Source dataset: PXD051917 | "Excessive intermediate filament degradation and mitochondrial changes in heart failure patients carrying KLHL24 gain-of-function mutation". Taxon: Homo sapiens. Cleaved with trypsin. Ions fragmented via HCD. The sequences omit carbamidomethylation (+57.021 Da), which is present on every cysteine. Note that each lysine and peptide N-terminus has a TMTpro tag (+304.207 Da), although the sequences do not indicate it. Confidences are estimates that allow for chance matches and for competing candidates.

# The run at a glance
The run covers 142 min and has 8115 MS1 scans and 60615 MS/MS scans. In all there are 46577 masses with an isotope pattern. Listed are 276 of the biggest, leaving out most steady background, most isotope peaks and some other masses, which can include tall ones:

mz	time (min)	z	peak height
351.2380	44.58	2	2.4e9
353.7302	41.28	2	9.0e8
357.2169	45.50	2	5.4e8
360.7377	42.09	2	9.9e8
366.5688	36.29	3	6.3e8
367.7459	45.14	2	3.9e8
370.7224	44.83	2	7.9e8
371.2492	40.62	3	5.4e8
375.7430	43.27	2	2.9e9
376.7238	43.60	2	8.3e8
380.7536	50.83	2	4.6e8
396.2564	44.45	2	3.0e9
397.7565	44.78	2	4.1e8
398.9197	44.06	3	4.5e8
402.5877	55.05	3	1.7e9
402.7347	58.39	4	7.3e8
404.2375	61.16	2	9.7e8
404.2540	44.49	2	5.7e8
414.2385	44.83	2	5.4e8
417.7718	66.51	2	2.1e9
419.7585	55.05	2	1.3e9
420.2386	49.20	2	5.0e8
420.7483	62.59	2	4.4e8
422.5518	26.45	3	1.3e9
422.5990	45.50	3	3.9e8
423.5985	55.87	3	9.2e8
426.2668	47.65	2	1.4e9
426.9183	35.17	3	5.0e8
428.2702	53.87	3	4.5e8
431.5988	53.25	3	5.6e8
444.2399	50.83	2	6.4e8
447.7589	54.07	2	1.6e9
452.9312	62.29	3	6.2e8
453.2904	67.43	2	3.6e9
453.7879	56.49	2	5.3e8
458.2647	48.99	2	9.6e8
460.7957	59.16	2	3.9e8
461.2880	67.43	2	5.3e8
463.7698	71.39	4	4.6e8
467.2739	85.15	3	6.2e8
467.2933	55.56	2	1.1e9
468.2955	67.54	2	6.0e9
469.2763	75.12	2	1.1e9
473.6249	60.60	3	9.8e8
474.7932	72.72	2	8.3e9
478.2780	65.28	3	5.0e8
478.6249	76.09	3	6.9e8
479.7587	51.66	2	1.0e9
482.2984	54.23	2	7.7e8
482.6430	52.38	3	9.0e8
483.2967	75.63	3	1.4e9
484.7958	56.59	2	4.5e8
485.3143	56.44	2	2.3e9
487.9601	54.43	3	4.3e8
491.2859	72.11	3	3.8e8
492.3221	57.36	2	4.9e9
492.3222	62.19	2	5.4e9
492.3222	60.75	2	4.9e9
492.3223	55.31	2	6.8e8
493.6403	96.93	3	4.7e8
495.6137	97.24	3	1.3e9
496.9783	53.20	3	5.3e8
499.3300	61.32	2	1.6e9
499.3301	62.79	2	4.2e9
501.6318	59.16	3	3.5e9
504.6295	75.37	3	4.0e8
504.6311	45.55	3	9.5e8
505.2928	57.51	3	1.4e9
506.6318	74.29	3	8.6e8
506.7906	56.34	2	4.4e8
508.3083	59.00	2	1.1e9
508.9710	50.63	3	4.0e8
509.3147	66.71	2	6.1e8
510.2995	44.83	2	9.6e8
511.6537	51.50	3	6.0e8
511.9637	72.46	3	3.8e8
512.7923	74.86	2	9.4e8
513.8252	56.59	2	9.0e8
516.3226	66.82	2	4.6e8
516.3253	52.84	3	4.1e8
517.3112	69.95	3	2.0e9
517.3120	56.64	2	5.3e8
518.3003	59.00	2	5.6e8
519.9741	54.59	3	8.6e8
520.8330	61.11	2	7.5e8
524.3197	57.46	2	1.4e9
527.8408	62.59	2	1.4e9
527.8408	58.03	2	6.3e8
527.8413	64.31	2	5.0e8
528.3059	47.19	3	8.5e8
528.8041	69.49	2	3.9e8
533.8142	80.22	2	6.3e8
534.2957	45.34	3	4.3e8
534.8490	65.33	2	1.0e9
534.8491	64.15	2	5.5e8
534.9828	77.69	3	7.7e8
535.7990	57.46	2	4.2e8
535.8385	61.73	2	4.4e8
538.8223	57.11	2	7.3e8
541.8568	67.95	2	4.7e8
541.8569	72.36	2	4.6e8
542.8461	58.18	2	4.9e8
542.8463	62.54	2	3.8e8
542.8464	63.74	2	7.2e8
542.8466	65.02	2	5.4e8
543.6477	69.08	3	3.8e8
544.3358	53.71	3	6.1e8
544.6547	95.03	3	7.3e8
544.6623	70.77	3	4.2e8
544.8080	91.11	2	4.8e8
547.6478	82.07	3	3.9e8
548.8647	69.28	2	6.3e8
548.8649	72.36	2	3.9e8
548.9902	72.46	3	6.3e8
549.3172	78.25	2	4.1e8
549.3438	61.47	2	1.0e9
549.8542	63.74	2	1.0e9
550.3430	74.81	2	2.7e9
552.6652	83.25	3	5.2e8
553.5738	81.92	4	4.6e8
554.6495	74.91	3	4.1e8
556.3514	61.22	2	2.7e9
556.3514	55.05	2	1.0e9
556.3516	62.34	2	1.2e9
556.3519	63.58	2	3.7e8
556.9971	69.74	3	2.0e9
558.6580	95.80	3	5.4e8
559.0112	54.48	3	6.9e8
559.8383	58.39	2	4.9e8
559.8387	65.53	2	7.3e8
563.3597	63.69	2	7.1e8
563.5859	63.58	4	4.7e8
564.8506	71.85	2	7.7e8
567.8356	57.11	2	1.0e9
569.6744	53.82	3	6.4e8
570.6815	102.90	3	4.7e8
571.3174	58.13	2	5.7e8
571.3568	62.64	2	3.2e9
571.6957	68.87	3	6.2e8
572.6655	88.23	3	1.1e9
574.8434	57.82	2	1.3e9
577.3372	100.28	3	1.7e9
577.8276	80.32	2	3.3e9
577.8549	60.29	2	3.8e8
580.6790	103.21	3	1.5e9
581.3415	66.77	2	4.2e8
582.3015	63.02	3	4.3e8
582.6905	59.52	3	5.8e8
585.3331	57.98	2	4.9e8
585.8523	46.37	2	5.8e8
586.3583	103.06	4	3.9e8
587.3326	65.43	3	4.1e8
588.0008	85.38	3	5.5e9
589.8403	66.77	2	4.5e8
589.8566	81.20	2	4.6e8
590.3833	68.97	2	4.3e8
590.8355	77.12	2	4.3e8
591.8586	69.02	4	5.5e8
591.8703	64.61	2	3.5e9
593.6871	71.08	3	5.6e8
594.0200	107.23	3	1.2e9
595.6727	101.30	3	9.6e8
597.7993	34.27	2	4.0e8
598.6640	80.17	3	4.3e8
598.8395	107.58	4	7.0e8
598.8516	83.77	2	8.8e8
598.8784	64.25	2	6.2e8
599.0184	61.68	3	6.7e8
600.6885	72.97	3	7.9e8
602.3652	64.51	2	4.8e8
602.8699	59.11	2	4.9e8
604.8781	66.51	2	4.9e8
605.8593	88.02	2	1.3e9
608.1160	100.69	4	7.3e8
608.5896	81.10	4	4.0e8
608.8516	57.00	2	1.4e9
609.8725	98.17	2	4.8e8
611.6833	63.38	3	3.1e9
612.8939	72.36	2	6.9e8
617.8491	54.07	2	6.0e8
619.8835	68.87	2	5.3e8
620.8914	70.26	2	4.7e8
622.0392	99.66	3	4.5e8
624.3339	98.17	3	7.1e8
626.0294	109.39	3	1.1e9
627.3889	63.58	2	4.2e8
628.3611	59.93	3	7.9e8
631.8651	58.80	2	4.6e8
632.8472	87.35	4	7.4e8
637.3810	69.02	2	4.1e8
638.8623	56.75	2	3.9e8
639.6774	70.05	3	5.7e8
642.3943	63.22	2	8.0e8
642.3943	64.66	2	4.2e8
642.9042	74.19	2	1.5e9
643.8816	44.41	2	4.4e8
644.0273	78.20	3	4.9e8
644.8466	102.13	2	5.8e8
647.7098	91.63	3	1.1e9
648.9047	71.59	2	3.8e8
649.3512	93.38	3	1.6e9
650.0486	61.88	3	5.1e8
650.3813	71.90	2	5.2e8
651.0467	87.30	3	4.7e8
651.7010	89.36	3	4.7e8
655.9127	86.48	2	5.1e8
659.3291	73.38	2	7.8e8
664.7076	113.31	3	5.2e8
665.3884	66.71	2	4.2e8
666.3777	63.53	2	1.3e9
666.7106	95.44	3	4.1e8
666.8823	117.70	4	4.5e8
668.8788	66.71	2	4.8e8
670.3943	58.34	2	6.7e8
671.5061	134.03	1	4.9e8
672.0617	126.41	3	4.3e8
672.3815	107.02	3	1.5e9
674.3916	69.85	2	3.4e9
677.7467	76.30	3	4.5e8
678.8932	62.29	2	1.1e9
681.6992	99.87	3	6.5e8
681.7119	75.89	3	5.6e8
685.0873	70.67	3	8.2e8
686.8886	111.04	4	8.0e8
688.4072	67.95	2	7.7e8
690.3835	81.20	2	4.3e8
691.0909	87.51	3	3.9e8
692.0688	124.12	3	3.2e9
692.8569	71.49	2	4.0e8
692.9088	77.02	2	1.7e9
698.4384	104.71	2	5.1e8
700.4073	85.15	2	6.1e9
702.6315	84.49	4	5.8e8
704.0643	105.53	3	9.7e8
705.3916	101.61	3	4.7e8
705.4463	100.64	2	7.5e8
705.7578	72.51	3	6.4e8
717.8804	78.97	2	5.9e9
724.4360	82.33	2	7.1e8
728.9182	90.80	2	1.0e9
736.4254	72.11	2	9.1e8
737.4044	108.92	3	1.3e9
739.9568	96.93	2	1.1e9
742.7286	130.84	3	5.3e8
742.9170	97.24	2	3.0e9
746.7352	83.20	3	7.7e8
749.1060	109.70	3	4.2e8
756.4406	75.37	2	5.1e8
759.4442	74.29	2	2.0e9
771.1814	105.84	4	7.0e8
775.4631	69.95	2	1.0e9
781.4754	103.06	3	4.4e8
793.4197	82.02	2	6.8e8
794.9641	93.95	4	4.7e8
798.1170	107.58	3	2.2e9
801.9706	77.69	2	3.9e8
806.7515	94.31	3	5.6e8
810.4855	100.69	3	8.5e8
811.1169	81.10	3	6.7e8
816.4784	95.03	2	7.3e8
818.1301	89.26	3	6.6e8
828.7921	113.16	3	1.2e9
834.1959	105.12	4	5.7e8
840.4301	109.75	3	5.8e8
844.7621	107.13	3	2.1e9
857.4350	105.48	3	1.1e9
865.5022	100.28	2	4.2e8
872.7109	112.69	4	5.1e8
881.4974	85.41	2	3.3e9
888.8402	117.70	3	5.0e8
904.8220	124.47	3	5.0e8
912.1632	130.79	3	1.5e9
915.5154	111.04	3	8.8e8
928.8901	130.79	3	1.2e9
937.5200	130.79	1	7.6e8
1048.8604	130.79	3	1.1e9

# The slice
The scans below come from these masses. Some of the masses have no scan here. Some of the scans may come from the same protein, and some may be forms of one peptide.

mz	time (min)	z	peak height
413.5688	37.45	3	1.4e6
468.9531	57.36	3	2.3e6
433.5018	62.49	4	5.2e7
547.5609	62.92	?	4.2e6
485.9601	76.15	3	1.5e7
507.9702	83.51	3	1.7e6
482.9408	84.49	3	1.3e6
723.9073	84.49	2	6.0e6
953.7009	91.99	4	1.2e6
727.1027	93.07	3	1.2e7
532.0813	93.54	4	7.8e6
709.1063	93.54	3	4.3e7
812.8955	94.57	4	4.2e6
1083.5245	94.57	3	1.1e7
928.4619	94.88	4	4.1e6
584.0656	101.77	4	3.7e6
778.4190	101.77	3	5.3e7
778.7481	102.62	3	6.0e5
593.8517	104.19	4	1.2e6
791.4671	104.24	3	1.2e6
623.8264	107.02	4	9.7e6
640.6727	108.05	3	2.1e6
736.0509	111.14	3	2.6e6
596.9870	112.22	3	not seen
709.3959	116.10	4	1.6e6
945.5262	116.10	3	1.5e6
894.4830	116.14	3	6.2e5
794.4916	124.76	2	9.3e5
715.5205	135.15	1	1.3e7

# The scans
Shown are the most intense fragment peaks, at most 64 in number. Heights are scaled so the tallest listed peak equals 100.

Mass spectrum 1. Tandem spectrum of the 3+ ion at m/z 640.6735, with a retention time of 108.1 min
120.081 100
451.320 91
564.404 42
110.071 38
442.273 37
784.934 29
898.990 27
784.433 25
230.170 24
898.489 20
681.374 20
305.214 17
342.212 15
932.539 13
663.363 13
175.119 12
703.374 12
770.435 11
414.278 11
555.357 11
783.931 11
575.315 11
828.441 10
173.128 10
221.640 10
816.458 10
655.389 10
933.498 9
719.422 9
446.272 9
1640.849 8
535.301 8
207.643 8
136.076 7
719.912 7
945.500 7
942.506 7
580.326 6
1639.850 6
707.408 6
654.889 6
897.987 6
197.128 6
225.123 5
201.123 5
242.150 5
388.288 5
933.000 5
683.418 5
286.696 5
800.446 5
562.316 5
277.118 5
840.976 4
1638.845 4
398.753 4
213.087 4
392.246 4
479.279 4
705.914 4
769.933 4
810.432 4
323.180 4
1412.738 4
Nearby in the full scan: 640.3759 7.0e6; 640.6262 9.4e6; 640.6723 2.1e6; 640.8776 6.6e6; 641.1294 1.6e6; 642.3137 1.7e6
Ranked matches:
- SSTTFFELQESIAR | 0.99
Protein: Deubiquitinating protein VCPIP1 (VCPIP1, Q96JH7)
Identified fragments:
  120.081 immonium F
  175.119 y1+
  305.214 tag ion
  342.212 y3-NH3+
  392.246 b1+
  446.272 y4+
  479.279 b2+
  562.316 b3-H2O+
  575.315 y5+
  580.326 b3+
  663.363 b4-H2O+
  681.374 b4+
  703.374 y6+
  800.446 a5+
  810.432 b5-H2O+
  816.458 y7+
  828.441 b5+
  945.500 y8+

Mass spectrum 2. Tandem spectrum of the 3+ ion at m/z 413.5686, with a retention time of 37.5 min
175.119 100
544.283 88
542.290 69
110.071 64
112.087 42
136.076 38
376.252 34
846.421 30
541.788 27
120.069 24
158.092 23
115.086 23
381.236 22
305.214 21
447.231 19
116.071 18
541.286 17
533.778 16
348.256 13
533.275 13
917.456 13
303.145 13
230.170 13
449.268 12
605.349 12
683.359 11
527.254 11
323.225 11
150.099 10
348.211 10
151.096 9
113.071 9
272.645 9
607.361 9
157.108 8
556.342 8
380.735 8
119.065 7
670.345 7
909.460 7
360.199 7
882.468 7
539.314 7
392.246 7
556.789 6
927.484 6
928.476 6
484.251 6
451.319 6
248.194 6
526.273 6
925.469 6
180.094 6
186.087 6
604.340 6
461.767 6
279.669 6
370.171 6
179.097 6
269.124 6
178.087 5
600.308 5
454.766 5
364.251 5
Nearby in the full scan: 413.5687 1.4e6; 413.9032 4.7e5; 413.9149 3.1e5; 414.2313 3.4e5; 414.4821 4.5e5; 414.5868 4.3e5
Ranked matches:
- AYRPSGQR | 0.99
Protein: Piezo-type mechanosensitive ion channel component 1 (PIEZO1, Q92508)
Identified fragments:
  112.087 immonium R-NH3
  136.076 immonium Y
  157.108 y1-H2O+
  158.092 y1-NH3+
  175.119 y1+
  272.645 y5++
  305.214 tag ion
  348.211 b3++
  348.256 a1+
  360.199 y3+
  370.171 internal PSGQ
  376.252 b1+
  447.231 y4+
  526.273 y5-H2O+
  527.254 y5-NH3+
  539.314 b2+
  544.283 y5+
  683.359 y6-NH3+
  846.421 y7-NH3+

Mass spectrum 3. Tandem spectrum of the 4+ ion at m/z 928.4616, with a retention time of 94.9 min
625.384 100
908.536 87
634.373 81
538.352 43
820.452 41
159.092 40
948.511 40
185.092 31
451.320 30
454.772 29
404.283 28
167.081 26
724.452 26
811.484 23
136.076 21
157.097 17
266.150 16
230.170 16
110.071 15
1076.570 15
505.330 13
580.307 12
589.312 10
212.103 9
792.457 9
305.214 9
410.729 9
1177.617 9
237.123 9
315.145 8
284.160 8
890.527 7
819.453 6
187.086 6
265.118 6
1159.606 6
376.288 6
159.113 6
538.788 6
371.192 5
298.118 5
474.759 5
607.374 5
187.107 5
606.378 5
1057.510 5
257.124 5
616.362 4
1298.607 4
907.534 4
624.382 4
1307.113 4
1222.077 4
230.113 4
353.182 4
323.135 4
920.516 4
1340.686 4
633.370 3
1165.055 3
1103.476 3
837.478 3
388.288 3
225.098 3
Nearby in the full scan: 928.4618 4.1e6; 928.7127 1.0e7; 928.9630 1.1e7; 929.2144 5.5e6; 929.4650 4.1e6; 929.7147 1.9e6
Ranked matches:
- VTEWQQTYTYDSGIHSGANTCVPSVSSK | 0.99
Protein: Junction plakoglobin (JUP, P14923)
Identified fragments:
  110.071 immonium H
  136.076 immonium Y
  157.097 internal PS-CO
  159.092 immonium W
  159.113 internal SV-CO
  167.081 internal PS-H2O
  185.092 internal PS
  187.107 internal SV
  212.103 internal QT-H2O
  225.098 internal HS
  230.113 internal QT
  237.123 internal TY-CO
  257.124 internal QQ
  265.118 internal TY
  266.150 internal VPS-H2O
  284.160 internal VPS
  305.214 tag ion
  315.145 internal WQ
  371.192 internal PSVS
  376.288 a1+
  404.283 b1+
  451.320 y1+
  454.772 y6++
  505.330 b2+
  538.352 y2+
  606.378 a3+
  607.374 y3-H2O+
  616.362 b3-H2O+
  625.384 y3+
  634.373 b3+
  724.452 y4+
  792.457 a4+
  811.484 y5+
  820.452 b4+
  890.527 y6-H2O+
  908.536 y6+
  920.516 a5+
  948.511 b5+
  1057.510 b15++
  1076.570 b6+
  1159.606 b7-H2O+
  1165.055 b18++
  1177.617 b7+
  1222.077 b19++
  1340.686 b8+

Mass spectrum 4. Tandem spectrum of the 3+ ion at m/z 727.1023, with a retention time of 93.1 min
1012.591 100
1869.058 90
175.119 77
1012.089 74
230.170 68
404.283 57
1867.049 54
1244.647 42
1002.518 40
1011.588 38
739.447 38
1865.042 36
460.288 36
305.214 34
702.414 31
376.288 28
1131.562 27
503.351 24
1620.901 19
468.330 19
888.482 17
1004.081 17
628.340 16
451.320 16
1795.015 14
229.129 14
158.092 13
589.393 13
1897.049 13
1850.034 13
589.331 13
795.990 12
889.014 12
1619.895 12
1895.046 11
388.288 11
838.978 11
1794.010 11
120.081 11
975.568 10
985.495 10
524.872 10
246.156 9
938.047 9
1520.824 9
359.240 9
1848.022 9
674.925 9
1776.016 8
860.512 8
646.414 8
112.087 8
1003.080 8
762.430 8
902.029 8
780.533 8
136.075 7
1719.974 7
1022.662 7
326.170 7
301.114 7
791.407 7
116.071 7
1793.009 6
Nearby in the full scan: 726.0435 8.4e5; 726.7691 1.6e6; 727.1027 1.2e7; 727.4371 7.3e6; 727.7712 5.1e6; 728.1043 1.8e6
Ranked matches:
- VVKLENGEIETIAR | 0.99
Protein: Adipocyte plasma membrane-associated protein (APMAP, Q9HDC9)
Identified fragments:
  112.087 immonium R-NH3
  158.092 y1-NH3+
  175.119 y1+
  229.129 y2-NH3+
  246.156 y2+
  301.114 internal ENG
  305.214 tag ion
  359.240 y3+
  376.288 a1+
  404.283 b1+
  460.288 y4+
  468.330 b3++
  503.351 b2+
  524.872 b4++
  589.331 y5+
  589.393 b5++
  646.414 b6++
  674.925 b7++
  702.414 y6+
  739.447 b8++
  795.990 b9++
  838.978 y12++
  860.512 b10++
  888.482 y8+
  902.029 b11-H2O++
  985.495 y9-NH3+
  1002.518 y9+
  1131.562 y10+
  1244.647 y11+
  1776.016 y13+

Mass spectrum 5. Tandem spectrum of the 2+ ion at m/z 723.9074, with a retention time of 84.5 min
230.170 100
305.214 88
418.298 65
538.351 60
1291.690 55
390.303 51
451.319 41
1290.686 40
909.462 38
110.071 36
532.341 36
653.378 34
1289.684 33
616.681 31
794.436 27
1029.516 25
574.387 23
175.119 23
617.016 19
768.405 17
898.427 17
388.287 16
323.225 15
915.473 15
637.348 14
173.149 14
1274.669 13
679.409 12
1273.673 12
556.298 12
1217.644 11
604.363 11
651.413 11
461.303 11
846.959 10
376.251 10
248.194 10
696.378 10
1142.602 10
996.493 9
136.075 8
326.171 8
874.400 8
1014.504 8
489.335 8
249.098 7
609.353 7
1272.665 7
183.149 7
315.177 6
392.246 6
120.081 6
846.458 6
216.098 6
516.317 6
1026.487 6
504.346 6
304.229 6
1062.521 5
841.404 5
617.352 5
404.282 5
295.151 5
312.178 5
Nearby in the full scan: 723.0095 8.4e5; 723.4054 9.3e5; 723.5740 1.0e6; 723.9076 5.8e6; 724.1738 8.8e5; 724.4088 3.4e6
Ranked matches:
- INFDDSK | 0.99
Protein: Switch-associated protein 70 (SWAP70, Q9UH65)
Identified fragments:
  120.081 immonium F
  305.214 tag ion
  390.303 a1+
  418.298 b1+
  451.319 y1+
  504.346 a2+
  532.341 b2+
  538.351 y2+
  651.413 a3+
  653.378 y3+
  679.409 b3+
  768.405 y4+
  794.436 b4+
  909.462 b5+
  915.473 y5+
  996.493 b6+
  1029.516 y6+

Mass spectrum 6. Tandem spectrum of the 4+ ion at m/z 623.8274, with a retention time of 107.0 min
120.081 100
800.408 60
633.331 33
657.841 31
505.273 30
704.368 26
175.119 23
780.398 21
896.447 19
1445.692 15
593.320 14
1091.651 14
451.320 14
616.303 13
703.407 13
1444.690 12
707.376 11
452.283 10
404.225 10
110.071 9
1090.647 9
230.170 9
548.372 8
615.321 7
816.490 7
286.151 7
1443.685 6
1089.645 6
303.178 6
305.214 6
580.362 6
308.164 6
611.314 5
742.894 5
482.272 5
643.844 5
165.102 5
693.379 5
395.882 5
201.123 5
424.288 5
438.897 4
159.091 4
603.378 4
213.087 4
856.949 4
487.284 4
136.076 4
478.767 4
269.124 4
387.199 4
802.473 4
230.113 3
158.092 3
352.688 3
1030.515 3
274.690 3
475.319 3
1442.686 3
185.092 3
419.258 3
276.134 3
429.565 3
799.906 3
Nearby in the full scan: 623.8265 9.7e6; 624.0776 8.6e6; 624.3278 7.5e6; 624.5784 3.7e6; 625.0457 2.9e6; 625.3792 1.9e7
Ranked matches:
- FHDLRPDEVADLFQTTQR | 0.99
Protein: Bis(5'-adenosyl)-triphosphatase (FHIT, P49789)
Identified fragments:
  110.071 immonium H
  120.081 immonium F
  158.092 y1-NH3+
  175.119 y1+
  185.092 internal PD-CO
  213.087 internal PD
  230.113 internal QT
  276.134 internal FQ
  286.151 y2-NH3+
  303.178 y2+
  305.214 tag ion
  308.164 y5-H2O++
  352.688 b3++
  387.199 y3-NH3+
  395.882 b7+++
  404.225 y3+
  424.288 a1+
  438.897 b8+++
  452.283 b1+
  478.767 b5-NH3++
  482.272 internal DLRP
  487.284 b5++
  505.273 y4+
  593.320 b7++
  615.321 y5-H2O+
  616.303 y5-NH3+
  633.331 y5+
  657.841 b8++
  704.368 b3+
  707.376 b9++
  742.894 b10++
  780.398 y6+
  800.408 b11++
  856.949 b12++

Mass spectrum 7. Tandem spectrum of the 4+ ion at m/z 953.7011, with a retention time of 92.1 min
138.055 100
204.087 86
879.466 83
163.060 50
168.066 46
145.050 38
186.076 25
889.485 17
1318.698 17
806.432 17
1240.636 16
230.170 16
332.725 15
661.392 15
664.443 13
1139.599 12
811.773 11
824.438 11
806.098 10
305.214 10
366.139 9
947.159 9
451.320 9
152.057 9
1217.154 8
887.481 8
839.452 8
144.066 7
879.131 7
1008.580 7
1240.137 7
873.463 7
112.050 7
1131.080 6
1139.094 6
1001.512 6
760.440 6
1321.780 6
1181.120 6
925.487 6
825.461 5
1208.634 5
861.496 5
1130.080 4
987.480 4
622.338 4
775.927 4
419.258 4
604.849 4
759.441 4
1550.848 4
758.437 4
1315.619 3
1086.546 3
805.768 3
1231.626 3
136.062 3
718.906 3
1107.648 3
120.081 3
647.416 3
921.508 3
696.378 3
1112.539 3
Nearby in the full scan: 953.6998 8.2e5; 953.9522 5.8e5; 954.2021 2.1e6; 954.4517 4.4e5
Ranked matches:
- N(HexNAc2Hex6)MSFVNDLTVTQDGRK | 0.90
Protein: Adipocyte plasma membrane-associated protein (APMAP, Q9HDC9)
Identified fragments:
  120.081 immonium F
  138.055 HexNAc fragment oxonium
  144.066 HexNAc fragment oxonium
  168.066 HexNAc-2H2O oxonium
  186.076 HexNAc-H2O oxonium
  204.087 HexNAc oxonium
  305.214 tag ion
  332.725 y3++
  366.139 HexHexNAc oxonium
  419.258 b1+
  451.320 y1+
  604.849 y8++
  647.416 y3-NH3+
  661.392 y9++
  664.443 y3+
  718.906 y10++
  775.927 y11++
  811.773 Y0+++
  825.461 y12++
  879.466 Y1+++
  947.159 Y2+++
  1008.580 y6+
  1107.648 y7+
  1112.539 b7+
  1217.154 Y0++
  1318.698 Y1++
  1321.780 y9+
  1550.848 y11+

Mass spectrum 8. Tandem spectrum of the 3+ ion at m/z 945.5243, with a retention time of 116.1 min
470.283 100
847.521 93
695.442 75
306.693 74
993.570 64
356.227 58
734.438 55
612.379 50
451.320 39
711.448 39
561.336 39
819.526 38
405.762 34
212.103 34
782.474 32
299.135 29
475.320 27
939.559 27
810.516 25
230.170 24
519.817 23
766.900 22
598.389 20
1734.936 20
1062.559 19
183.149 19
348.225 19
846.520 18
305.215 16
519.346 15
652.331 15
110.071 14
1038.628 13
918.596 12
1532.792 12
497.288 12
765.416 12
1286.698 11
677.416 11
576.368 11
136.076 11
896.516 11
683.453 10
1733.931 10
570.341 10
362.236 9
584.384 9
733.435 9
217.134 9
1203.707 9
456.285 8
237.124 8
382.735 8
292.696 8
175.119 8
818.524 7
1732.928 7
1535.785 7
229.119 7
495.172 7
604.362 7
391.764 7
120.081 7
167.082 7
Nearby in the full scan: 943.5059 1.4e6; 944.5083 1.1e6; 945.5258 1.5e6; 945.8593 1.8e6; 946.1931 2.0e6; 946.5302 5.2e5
Ranked matches:
- GLHVVEVTYDDVPIPNSPFK | 0.99
Protein: Filamin-B (FLNB, O75369)
Identified fragments:
  110.071 immonium H
  120.081 immonium F
  136.076 immonium Y
  212.103 internal PN
  229.119 internal VE
  299.135 internal PNS
  305.215 tag ion
  306.693 b3++
  348.225 y3++
  356.227 b4++
  362.236 b1+
  382.735 y4-H2O++
  405.762 b5++
  451.320 y1+
  470.283 b6++
  475.320 b2+
  495.172 internal TYDD
  497.288 y6++
  519.817 b7++
  561.336 b8-H2O++
  570.341 b8++
  584.384 a3+
  598.389 y2+
  612.379 b3+
  683.453 a4+
  695.442 y3+
  711.448 b4+
  766.900 b11++
  782.474 y4+
  810.516 b5+
  896.516 y5+
  939.559 b6+
  993.570 y6+
  1038.628 b7+
  1062.559 y16++
  1203.707 y8+
  1532.792 b11+

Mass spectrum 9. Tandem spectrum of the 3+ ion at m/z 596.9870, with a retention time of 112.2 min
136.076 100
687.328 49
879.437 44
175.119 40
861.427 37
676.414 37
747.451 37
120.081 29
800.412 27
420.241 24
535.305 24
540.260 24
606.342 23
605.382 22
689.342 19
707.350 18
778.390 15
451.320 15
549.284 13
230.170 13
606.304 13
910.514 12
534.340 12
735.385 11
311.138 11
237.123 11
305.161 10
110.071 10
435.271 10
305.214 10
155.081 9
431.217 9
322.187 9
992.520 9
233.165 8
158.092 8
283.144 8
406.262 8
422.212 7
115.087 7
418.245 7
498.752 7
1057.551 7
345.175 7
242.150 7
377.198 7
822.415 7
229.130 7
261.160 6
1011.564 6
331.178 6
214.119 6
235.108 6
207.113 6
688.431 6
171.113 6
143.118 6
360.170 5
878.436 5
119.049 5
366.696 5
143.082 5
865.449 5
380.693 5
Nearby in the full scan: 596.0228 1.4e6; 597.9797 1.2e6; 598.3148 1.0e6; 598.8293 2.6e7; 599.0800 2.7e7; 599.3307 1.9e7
Ranked matches:
- N(deam)EGTATYAAAVLFR | 0.99
Protein: Junction plakoglobin (JUP, P14923)
Identified fragments:
  115.087 internal AA-CO
  120.081 immonium F
  136.076 immonium Y
  143.082 internal AA
  143.118 internal AV-CO
  158.092 y1-NH3+
  171.113 internal AV
  175.119 y1+
  207.113 internal YA-CO
  214.119 internal AAA
  233.165 internal LF-CO
  235.108 internal YA
  242.150 internal AAV
  261.160 internal LF
  305.161 y2-NH3+
  305.214 tag ion
  322.187 y2+
  418.245 y3-NH3+
  420.241 b1+
  435.271 y3+
  534.340 y4+
  549.284 b2+
  605.382 y5+
  606.304 b3+
  676.414 y6+
  689.342 b4-H2O+
  707.350 b4+
  747.451 y7+
  778.390 b5+
  861.427 b6-H2O+
  879.437 b6+
  910.514 y8+
  1011.564 y9+

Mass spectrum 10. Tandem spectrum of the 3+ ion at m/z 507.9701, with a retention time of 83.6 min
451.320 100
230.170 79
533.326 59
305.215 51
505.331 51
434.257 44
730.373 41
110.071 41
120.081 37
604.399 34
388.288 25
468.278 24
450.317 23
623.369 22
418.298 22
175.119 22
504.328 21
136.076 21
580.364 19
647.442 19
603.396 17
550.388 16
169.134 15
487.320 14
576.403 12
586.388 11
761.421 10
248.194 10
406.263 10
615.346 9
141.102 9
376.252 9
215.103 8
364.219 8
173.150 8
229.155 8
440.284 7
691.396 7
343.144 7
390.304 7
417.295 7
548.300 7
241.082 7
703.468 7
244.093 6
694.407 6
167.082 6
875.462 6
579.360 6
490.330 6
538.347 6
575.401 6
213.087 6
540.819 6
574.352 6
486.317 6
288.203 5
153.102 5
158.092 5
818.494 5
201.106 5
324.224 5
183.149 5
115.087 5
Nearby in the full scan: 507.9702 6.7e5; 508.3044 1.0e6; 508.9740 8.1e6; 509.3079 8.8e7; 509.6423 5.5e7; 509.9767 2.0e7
Ranked matches:
- EVPMNPVK | 0.99
Protein: Interferon regulatory factor 6 (IRF6, O14896)
Identified fragments:
  305.215 tag ion
  324.224 y3++
  343.144 internal PMN
  406.263 a1+
  434.257 b1+
  451.320 y1+
  505.331 a2+
  533.326 b2+
  550.388 y2+
  647.442 y3+
  761.421 b4+
  875.462 b5+

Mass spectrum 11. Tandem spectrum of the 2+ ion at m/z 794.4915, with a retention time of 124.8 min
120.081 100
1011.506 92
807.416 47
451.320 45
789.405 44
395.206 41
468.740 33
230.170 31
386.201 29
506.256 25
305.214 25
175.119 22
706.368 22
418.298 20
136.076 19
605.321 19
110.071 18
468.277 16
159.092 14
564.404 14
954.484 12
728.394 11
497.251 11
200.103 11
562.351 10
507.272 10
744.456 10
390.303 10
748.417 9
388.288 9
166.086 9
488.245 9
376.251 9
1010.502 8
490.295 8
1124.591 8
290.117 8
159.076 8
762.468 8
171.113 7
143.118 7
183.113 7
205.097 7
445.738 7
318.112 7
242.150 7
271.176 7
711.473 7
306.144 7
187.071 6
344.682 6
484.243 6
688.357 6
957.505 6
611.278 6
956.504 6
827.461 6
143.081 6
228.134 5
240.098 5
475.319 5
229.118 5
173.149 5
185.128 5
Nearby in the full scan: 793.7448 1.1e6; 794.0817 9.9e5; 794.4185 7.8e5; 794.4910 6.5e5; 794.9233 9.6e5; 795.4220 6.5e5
Ranked matches: no reliable match

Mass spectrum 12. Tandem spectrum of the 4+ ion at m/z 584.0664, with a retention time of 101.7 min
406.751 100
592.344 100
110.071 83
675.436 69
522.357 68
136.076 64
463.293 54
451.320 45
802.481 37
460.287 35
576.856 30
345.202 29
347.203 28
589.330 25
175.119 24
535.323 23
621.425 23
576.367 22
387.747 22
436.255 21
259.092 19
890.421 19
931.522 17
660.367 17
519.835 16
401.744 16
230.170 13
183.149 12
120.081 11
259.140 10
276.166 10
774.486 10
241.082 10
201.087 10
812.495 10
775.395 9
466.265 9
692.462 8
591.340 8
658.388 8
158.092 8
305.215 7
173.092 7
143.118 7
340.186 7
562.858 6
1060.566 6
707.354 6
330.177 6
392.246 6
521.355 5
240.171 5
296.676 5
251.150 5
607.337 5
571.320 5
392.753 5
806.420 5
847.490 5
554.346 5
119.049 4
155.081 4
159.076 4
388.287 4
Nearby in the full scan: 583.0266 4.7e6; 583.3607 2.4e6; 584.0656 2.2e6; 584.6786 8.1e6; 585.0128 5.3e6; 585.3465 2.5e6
Ranked matches:
- SAIVHLINYQDDAELATR | 0.99
Protein: Junction plakoglobin (JUP, P14923)
Identified fragments:
  110.071 immonium H
  136.076 immonium Y
  155.081 internal AT-H2O
  158.092 y1-NH3+
  173.092 internal AT
  175.119 y1+
  201.087 internal AE
  251.150 internal HL
  259.140 y2-NH3+
  276.166 y2+
  305.215 tag ion
  330.177 y3-NH3+
  347.203 y3+
  392.246 b1+
  406.751 b5++
  460.287 y4+
  463.293 b6++
  519.835 b7++
  571.320 y5-H2O+
  576.367 b3+
  576.856 b8++
  589.330 y5+
  658.388 b9++
  660.367 y6+
  675.436 b4+
  775.395 y7+
  812.495 b5+
  890.421 y8+

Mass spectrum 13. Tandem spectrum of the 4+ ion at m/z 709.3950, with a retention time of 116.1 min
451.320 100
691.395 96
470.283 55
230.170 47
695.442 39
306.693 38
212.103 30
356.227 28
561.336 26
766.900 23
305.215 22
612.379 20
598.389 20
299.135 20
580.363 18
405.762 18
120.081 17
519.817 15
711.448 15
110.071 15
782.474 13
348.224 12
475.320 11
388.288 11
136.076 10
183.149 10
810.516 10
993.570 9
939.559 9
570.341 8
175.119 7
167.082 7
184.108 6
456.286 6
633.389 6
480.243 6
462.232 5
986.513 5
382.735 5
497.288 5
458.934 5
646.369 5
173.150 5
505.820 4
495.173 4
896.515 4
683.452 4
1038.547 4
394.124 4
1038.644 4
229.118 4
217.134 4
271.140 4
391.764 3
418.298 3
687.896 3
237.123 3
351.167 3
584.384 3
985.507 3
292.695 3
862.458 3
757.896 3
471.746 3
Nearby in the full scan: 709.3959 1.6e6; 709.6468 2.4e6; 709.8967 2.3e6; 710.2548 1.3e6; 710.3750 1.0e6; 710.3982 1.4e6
Same neutral mass as scan 8, in a different charge state and at about the same time. Shared peaks include scan 8's y1+, y2+, y3+, y3++, y4+, y5+, y6+ and y6++.
Ranked matches:
- GLHVVEVTYDDVPIPNSPFK | 0.99
Protein: Filamin-B (FLNB, O75369)
Identified fragments:
  110.071 immonium H
  120.081 immonium F
  136.076 immonium Y
  184.108 internal PN-CO
  212.103 internal PN
  229.118 internal VE
  299.135 internal PNS
  305.215 tag ion
  306.693 b3++
  348.224 y3++
  356.227 b4++
  382.735 y4-H2O++
  394.124 internal YDD
  405.762 b5++
  451.320 y1+
  470.283 b6++
  475.320 b2+
  495.173 internal TYDD
  497.288 y6++
  519.817 b7++
  561.336 b8-H2O++
  570.341 b8++
  584.384 a3+
  598.389 y2+
  612.379 b3+
  683.452 a4+
  695.442 y3+
  711.448 b4+
  757.896 b11-H2O++
  766.900 b11++
  782.474 y4+
  810.516 b5+
  896.515 y5+
  939.559 b6+
  993.570 y6+

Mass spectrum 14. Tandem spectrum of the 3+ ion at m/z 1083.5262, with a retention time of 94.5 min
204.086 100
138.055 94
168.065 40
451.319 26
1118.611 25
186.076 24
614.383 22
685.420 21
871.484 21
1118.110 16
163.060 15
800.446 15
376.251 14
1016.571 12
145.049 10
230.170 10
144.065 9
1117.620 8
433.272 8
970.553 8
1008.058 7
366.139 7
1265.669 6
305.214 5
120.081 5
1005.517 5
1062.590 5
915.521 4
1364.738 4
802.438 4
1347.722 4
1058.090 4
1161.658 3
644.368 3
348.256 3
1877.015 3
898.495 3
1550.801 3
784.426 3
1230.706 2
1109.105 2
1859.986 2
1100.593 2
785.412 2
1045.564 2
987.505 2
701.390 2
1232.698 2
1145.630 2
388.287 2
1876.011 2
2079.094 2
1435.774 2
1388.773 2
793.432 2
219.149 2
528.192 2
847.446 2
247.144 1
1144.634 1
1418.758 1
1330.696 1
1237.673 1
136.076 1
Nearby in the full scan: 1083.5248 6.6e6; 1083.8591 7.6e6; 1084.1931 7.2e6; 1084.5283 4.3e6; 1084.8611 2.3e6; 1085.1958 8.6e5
Ranked matches:
- AGPN(HexNAc2Hex5)GTLFVADAYK | 0.90
Protein: Adipocyte plasma membrane-associated protein (APMAP, Q9HDC9)
Identified fragments:
  120.081 immonium F
  136.076 immonium Y
  138.055 HexNAc fragment oxonium
  144.065 HexNAc fragment oxonium
  168.065 HexNAc-2H2O oxonium
  186.076 HexNAc-H2O oxonium
  204.086 HexNAc oxonium
  219.149 internal FV-CO
  247.144 internal FV
  305.214 tag ion
  348.256 a1+
  366.139 HexHexNAc oxonium
  376.251 b1+
  433.272 b2+
  451.319 y1+
  528.192 Hex2HexNAc oxonium
  614.383 y2+
  644.368 b4+
  685.420 y3+
  701.390 b5+
  784.426 b6-H2O+
  785.412 b6-NH3+
  800.446 y4+
  802.438 b6+
  871.484 y5+
  898.495 b7-NH3+
  915.521 b7+
  970.553 y6+
  1016.571 Y0++
  1045.564 b8-NH3+
  1062.590 b8+
  1100.593 y7-NH3+
  1117.620 y7+
  1118.110 Y1++
  1118.611 Y1++ M+1
  1144.634 b9-NH3+
  1145.630 b9-NH3+ M+1
  1161.658 b9+
  1230.706 y8+
  1232.698 b10+
  1330.696 b11-NH3+
  1347.722 b11+
  1388.773 y10+
  1418.758 b12+

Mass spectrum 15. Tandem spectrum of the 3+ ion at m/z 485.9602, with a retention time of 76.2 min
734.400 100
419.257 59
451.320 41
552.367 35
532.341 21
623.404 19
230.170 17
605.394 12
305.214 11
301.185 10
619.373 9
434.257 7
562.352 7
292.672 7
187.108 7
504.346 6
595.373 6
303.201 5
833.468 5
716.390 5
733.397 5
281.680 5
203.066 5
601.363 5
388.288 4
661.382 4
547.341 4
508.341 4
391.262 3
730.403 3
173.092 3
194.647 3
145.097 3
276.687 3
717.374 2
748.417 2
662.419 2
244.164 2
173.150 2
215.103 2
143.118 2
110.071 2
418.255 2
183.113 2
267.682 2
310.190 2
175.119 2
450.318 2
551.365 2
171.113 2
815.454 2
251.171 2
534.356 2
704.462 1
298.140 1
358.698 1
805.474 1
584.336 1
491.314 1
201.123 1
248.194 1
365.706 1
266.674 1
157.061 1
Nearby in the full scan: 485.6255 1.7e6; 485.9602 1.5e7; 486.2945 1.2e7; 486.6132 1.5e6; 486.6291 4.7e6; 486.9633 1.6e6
Ranked matches:
- NLSDVATK | 0.99
Protein: Junction plakoglobin (JUP, P14923)
Identified fragments:
  143.118 internal VA-CO
  145.097 internal AT-CO
  171.113 internal VA
  173.092 internal AT
  183.113 internal LS-H2O
  187.108 internal DV-CO
  201.123 internal LS
  203.066 internal SD
  215.103 internal DV
  267.682 y2-H2O++
  276.687 y2++
  303.201 y3-H2O++
  305.214 tag ion
  391.262 a1+
  419.257 b1+
  451.320 y1+
  504.346 a2+
  532.341 b2+
  534.356 y2-H2O+
  552.367 y2+
  601.363 b3-H2O+
  605.394 y3-H2O+
  619.373 b3+
  623.404 y3+
  704.462 y4-H2O+
  716.390 b4-H2O+
  717.374 b4-NH3+
  734.400 b4+
  805.474 a5+
  815.454 b5-H2O+
  833.468 b5+

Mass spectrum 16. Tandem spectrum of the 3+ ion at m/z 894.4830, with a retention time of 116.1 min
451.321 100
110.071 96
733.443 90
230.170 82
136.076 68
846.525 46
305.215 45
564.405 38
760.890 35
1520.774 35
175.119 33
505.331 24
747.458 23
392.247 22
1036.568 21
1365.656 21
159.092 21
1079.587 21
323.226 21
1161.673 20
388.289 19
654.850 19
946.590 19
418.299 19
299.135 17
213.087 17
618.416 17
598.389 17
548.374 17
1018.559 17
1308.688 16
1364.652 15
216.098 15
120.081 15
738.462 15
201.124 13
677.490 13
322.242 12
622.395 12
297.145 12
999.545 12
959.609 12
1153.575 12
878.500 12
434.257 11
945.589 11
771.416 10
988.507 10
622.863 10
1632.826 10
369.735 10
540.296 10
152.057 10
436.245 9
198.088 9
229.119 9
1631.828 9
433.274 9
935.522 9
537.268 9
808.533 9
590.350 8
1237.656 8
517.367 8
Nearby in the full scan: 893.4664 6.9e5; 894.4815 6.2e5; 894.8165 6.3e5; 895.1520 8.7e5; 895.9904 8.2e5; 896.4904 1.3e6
Ranked matches:
- SLLDIISDPDAGTPEDKMR | 0.99
Protein: Sec1 family domain-containing protein 1 (SCFD1, Q8WVM8)
Identified fragments:
  175.119 y1+
  305.215 tag ion
  369.735 y3++
  392.247 b1+
  505.331 b2+
  540.296 y6++
  618.416 b3+
  654.850 y9++
  733.443 b4+
  738.462 y3+
  760.890 y11++
  846.525 b5+
  959.609 b6+
  1079.587 y6+
  1161.673 b8+
  1237.656 y8+
  1308.688 y9+
  1520.774 y11+

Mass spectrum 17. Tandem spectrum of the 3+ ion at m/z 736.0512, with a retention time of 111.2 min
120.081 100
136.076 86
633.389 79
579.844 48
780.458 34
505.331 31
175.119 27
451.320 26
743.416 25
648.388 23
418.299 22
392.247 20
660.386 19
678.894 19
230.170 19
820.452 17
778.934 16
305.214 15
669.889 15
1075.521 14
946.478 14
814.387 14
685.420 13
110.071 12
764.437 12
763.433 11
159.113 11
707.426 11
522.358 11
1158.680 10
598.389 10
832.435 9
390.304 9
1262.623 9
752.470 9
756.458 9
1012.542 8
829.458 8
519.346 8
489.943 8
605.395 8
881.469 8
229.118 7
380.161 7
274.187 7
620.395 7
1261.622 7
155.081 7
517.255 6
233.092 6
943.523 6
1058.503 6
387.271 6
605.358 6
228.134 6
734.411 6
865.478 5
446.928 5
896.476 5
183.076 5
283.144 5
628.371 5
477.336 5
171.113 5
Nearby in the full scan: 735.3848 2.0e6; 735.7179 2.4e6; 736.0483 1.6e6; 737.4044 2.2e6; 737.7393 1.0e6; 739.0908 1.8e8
Ranked matches: unknown
Part of the spectrum fits: SLQFYSVENGDCLLVR (3+), giving y1+ 175.119, y2+ 274.187, y3+ 387.271, b2+ 505.331, b3+ 633.389, y5+ 660.386, b4+ 780.458, y7+ 832.435, b5+ 943.523, y8+ 946.478, y9+ 1075.521, y11+ 1261.622

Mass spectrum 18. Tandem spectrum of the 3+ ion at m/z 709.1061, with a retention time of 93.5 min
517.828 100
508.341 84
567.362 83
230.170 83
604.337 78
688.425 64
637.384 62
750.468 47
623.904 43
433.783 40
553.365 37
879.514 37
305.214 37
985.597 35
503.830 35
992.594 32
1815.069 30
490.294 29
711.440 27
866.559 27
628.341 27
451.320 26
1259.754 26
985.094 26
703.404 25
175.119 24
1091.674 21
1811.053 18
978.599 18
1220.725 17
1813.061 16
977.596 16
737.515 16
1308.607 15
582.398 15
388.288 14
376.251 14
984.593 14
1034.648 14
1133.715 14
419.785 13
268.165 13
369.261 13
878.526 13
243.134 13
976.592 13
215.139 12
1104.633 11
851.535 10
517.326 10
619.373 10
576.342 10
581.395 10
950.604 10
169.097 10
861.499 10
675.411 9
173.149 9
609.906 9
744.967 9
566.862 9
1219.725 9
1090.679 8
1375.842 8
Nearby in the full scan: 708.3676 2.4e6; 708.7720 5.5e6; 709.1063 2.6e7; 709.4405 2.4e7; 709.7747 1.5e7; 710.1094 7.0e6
Ranked matches:
- KEPAVLELEGK | 0.99
Protein: Adenylyl cyclase-associated protein 1 (CAP1, Q01518)
Identified fragments:
  169.097 internal PA
  215.139 internal LE-CO
  243.134 internal LE
  268.165 internal PAV
  305.214 tag ion
  369.261 b1++
  433.783 b2++
  451.320 y1+
  508.341 y2+
  517.828 b4++
  567.362 b5++
  619.373 y3-H2O+
  623.904 b6++
  637.384 y3+
  688.425 b7++
  737.515 b1+
  744.967 b8++
  750.468 y4+
  861.499 y5-H2O+
  866.559 b2+
  879.514 y5+
  992.594 y6+
  1034.648 b4+
  1133.715 b5+
  1259.754 y9+
  1375.842 b7+

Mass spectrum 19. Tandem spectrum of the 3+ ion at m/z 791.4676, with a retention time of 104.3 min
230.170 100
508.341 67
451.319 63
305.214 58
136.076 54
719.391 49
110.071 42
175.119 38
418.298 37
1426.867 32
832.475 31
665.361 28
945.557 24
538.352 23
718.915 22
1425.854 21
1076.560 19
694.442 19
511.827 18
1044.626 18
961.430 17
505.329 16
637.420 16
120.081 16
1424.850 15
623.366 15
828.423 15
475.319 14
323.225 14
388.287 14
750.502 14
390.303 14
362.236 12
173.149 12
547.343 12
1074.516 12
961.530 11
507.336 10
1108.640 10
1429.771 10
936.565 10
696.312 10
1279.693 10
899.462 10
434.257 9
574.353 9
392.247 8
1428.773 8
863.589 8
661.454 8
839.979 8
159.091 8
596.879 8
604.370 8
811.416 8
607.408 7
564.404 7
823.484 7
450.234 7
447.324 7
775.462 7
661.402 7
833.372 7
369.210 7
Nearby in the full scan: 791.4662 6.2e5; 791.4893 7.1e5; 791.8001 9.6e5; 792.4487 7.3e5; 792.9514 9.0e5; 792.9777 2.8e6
Ranked matches:
- LGKDAVEDLESVGK | 0.99
Protein: Dermcidin (DCD, P81605)
Identified fragments:
  305.214 tag ion
  390.303 a1+
  418.298 b1+
  447.324 a2+
  451.319 y1+
  475.319 b2+
  508.341 y2+
  511.827 b4++
  547.343 b5++
  596.879 b6++
  607.408 y3+
  661.402 b7++
  694.442 y4+
  718.915 b8++
  775.462 b9++
  823.484 y5+
  839.979 b10++
  936.565 y6+
  961.530 b13++
  1279.693 y9+
Likely also present: GIEDIIVSK (2+), giving y2+ 538.352, y3+ 637.420, b4+ 719.391, y4+ 750.502, b5+ 832.475, y5+ 863.589, b6+ 945.557, b7+ 1044.626

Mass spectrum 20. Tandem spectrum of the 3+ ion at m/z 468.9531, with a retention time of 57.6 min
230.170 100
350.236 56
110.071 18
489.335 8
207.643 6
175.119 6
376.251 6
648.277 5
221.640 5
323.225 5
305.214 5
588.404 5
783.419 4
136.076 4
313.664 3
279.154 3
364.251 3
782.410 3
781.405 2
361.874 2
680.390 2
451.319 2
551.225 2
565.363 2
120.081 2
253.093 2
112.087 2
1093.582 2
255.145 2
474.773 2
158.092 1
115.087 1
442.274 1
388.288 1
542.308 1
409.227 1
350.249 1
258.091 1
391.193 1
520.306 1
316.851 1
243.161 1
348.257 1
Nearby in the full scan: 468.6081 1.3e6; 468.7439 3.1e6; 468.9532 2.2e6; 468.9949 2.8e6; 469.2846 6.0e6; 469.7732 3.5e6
Ranked matches:
- AIVHDNK | 0.99
Protein: Filamin-B (FLNB, O75369)
Identified fragments:
  110.071 immonium H
  305.214 tag ion
  348.257 a1+
  376.251 b1+
  409.227 y4++
  451.319 y1+
  489.335 b2+
  565.363 y2+
  588.404 b3+
  680.390 y3+

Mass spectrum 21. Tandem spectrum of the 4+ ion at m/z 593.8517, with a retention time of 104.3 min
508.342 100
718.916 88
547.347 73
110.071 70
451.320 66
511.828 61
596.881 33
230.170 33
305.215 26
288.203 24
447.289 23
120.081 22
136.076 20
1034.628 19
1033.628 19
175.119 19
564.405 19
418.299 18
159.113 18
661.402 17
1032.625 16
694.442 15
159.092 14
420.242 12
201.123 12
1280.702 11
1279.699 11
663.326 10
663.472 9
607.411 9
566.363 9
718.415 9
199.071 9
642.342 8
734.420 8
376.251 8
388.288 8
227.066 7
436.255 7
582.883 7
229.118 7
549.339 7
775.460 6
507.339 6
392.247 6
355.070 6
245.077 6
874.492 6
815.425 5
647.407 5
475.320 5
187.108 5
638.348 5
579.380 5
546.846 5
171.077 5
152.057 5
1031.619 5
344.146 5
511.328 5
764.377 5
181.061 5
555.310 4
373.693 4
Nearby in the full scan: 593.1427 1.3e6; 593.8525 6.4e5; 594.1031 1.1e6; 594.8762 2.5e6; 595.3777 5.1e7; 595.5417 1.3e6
The same neutral mass as scan 19, at another charge and at about the same time. Recurring here: scan 19's b7++, b8++, b9++, y1+, y2+, y3+, y4+ and y9+.
Ranked matches:
- LGKDAVEDLESVGK | 0.99
Protein: Dermcidin (DCD, P81605)
Identified fragments:
  159.113 internal SV-CO
  187.108 internal SV
  201.123 internal VE-CO
  227.066 internal ED-H2O
  229.118 internal VE
  245.077 internal ED
  305.215 tag ion
  344.146 internal VED
  418.299 b1+
  451.320 y1+
  475.320 b2+
  508.342 y2+
  511.828 b4++
  547.347 b5++
  596.881 b6++
  607.411 y3+
  661.402 b7++
  694.442 y4+
  718.916 b8++
  775.460 b9++
  874.492 b11-H2O++
  1279.699 y9+
  1280.702 y9+ M+1

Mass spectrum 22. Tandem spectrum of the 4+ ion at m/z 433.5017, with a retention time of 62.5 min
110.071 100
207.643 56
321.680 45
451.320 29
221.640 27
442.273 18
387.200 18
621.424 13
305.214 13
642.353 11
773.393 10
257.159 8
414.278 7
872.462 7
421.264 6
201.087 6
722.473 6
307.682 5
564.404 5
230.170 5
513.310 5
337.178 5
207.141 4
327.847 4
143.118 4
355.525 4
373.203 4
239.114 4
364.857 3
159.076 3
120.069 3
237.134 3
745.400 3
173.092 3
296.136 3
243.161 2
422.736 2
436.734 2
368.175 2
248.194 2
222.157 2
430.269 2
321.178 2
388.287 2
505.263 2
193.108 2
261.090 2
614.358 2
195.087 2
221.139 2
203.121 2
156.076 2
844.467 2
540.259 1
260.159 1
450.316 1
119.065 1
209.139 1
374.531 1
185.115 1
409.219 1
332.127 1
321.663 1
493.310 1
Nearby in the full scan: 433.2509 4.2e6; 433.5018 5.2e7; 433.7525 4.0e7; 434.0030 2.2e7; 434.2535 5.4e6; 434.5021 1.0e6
Ranked matches:
- HAEMVHTGLK | 0.99
Protein: Adenylyl cyclase-associated protein 1 (CAP1, Q01518)
Identified fragments:
  110.071 immonium H
  159.076 internal TG
  173.092 internal AE-CO
  201.087 internal AE
  209.139 internal VH-CO
  221.640 b1++
  237.134 internal VH
  239.114 internal HT
  257.159 b2++
  261.090 internal EM
  296.136 internal HTG
  305.214 tag ion
  321.680 b3++
  332.127 internal AEM
  337.178 b6+++
  368.175 internal MVH
  387.200 b4++
  409.219 internal HTGL
  414.278 a1+
  421.264 y5-H2O++
  430.269 y5++
  436.734 b5++
  442.273 b1+
  451.320 y1+
  505.263 b6++
  513.310 b2+
  564.404 y2+
  614.358 a3+
  621.424 y3+
  642.353 b3+
  722.473 y4+
  745.400 a4+
  773.393 b4+
  844.467 a5+
  872.462 b5+

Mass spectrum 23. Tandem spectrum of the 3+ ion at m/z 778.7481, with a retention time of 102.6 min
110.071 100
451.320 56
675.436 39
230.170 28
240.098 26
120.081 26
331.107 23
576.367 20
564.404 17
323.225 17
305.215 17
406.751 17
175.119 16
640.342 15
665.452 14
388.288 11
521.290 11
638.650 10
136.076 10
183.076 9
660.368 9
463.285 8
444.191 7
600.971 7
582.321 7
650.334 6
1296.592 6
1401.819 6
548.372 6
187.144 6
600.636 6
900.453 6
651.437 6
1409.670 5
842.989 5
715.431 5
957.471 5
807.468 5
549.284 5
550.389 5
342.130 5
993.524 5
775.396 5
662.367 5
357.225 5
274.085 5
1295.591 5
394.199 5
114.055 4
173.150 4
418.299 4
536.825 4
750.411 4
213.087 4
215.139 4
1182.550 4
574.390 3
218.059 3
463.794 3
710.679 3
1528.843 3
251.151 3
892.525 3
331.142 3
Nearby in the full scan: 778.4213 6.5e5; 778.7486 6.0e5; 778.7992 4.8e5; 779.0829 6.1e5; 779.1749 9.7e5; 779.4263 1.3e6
Relative to scan 12, the neutral mass is about 0.99 Da heavier. The peaks in common include scan 12's b3+, b4+, b5++, y1+, y6+ and y7+.
Ranked matches:
- SAIVHLIN(deam)YQDDAELATR | 0.75
Protein: Junction plakoglobin (JUP, P14923), if the peptide is right
Identified fragments:
  110.071 immonium H
  136.076 immonium Y
  175.119 y1+
  305.215 tag ion
  406.751 b5++
  463.285 b2+
  548.372 a3+
  576.367 b3+
  660.368 y6+
  675.436 b4+
  775.396 y7+

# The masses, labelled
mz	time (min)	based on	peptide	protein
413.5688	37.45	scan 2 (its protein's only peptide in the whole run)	AYRPSGQR	PIEZO1 (rests on one peptide)
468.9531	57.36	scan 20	AIVHDNK	FLNB
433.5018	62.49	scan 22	HAEMVHTGLK	CAP1
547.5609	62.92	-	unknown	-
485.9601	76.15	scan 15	NLSDVATK	JUP
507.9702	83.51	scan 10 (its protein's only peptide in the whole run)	EVPMNPVK	IRF6 (rests on one peptide)
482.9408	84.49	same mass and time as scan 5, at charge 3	INFDDSK	SWAP70
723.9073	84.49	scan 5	INFDDSK	SWAP70
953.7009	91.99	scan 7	N(HexNAc2Hex6)MSFVNDLTVTQDGRK	APMAP
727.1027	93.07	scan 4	VVKLENGEIETIAR	APMAP
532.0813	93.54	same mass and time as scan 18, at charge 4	KEPAVLELEGK	CAP1
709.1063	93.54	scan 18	KEPAVLELEGK	CAP1
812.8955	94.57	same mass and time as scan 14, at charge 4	AGPN(HexNAc2Hex5)GTLFVADAYK	APMAP
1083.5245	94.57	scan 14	AGPN(HexNAc2Hex5)GTLFVADAYK	APMAP
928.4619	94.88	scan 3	VTEWQQTYTYDSGIHSGANTCVPSVSSK	JUP
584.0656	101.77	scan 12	SAIVHLINYQDDAELATR	JUP
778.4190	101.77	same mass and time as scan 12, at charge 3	SAIVHLINYQDDAELATR	JUP
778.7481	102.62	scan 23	SAIVHLIN(deam)YQDDAELATR (uncertain)	JUP, if the peptide is right
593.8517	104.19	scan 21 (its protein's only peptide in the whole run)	LGKDAVEDLESVGK	DCD (rests on one peptide)
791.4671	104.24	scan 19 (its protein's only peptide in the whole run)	LGKDAVEDLESVGK	DCD (rests on one peptide)
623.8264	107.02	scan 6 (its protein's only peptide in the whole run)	FHDLRPDEVADLFQTTQR	FHIT (rests on one peptide)
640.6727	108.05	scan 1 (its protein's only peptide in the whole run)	SSTTFFELQESIAR	VCPIP1 (rests on one peptide)
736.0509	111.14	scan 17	unknown	-
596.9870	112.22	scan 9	N(deam)EGTATYAAAVLFR	JUP
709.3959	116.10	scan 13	GLHVVEVTYDDVPIPNSPFK	FLNB
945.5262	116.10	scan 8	GLHVVEVTYDDVPIPNSPFK	FLNB
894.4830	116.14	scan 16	SLLDIISDPDAGTPEDKMR	SCFD1
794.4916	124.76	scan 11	unknown	-
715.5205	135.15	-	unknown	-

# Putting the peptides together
- Scans 3, 9, 12 and 15: 4 peptides of Junction plakoglobin (JUP, P14923). These scans cover residues 13-40, 125-142, 378-385 and 638-651 of its 745 residues. Scan 23 may belong here too.
- Scans 4, 7 and 14: 3 peptides of Adipocyte plasma membrane-associated protein (APMAP, Q9HDC9). These scans cover residues 121-134, 157-170 and 196-211 of its 416 residues.
- Scans 8, 13 and 20: 2 peptides of Filamin-B (FLNB, O75369). These scans cover residues 1300-1319 and 1566-1572 of its 2602 residues.
- Scans 18 and 22: 2 peptides of Adenylyl cyclase-associated protein 1 (CAP1, Q01518). These scans cover residues 72-81 and 317-327 of its 475 residues.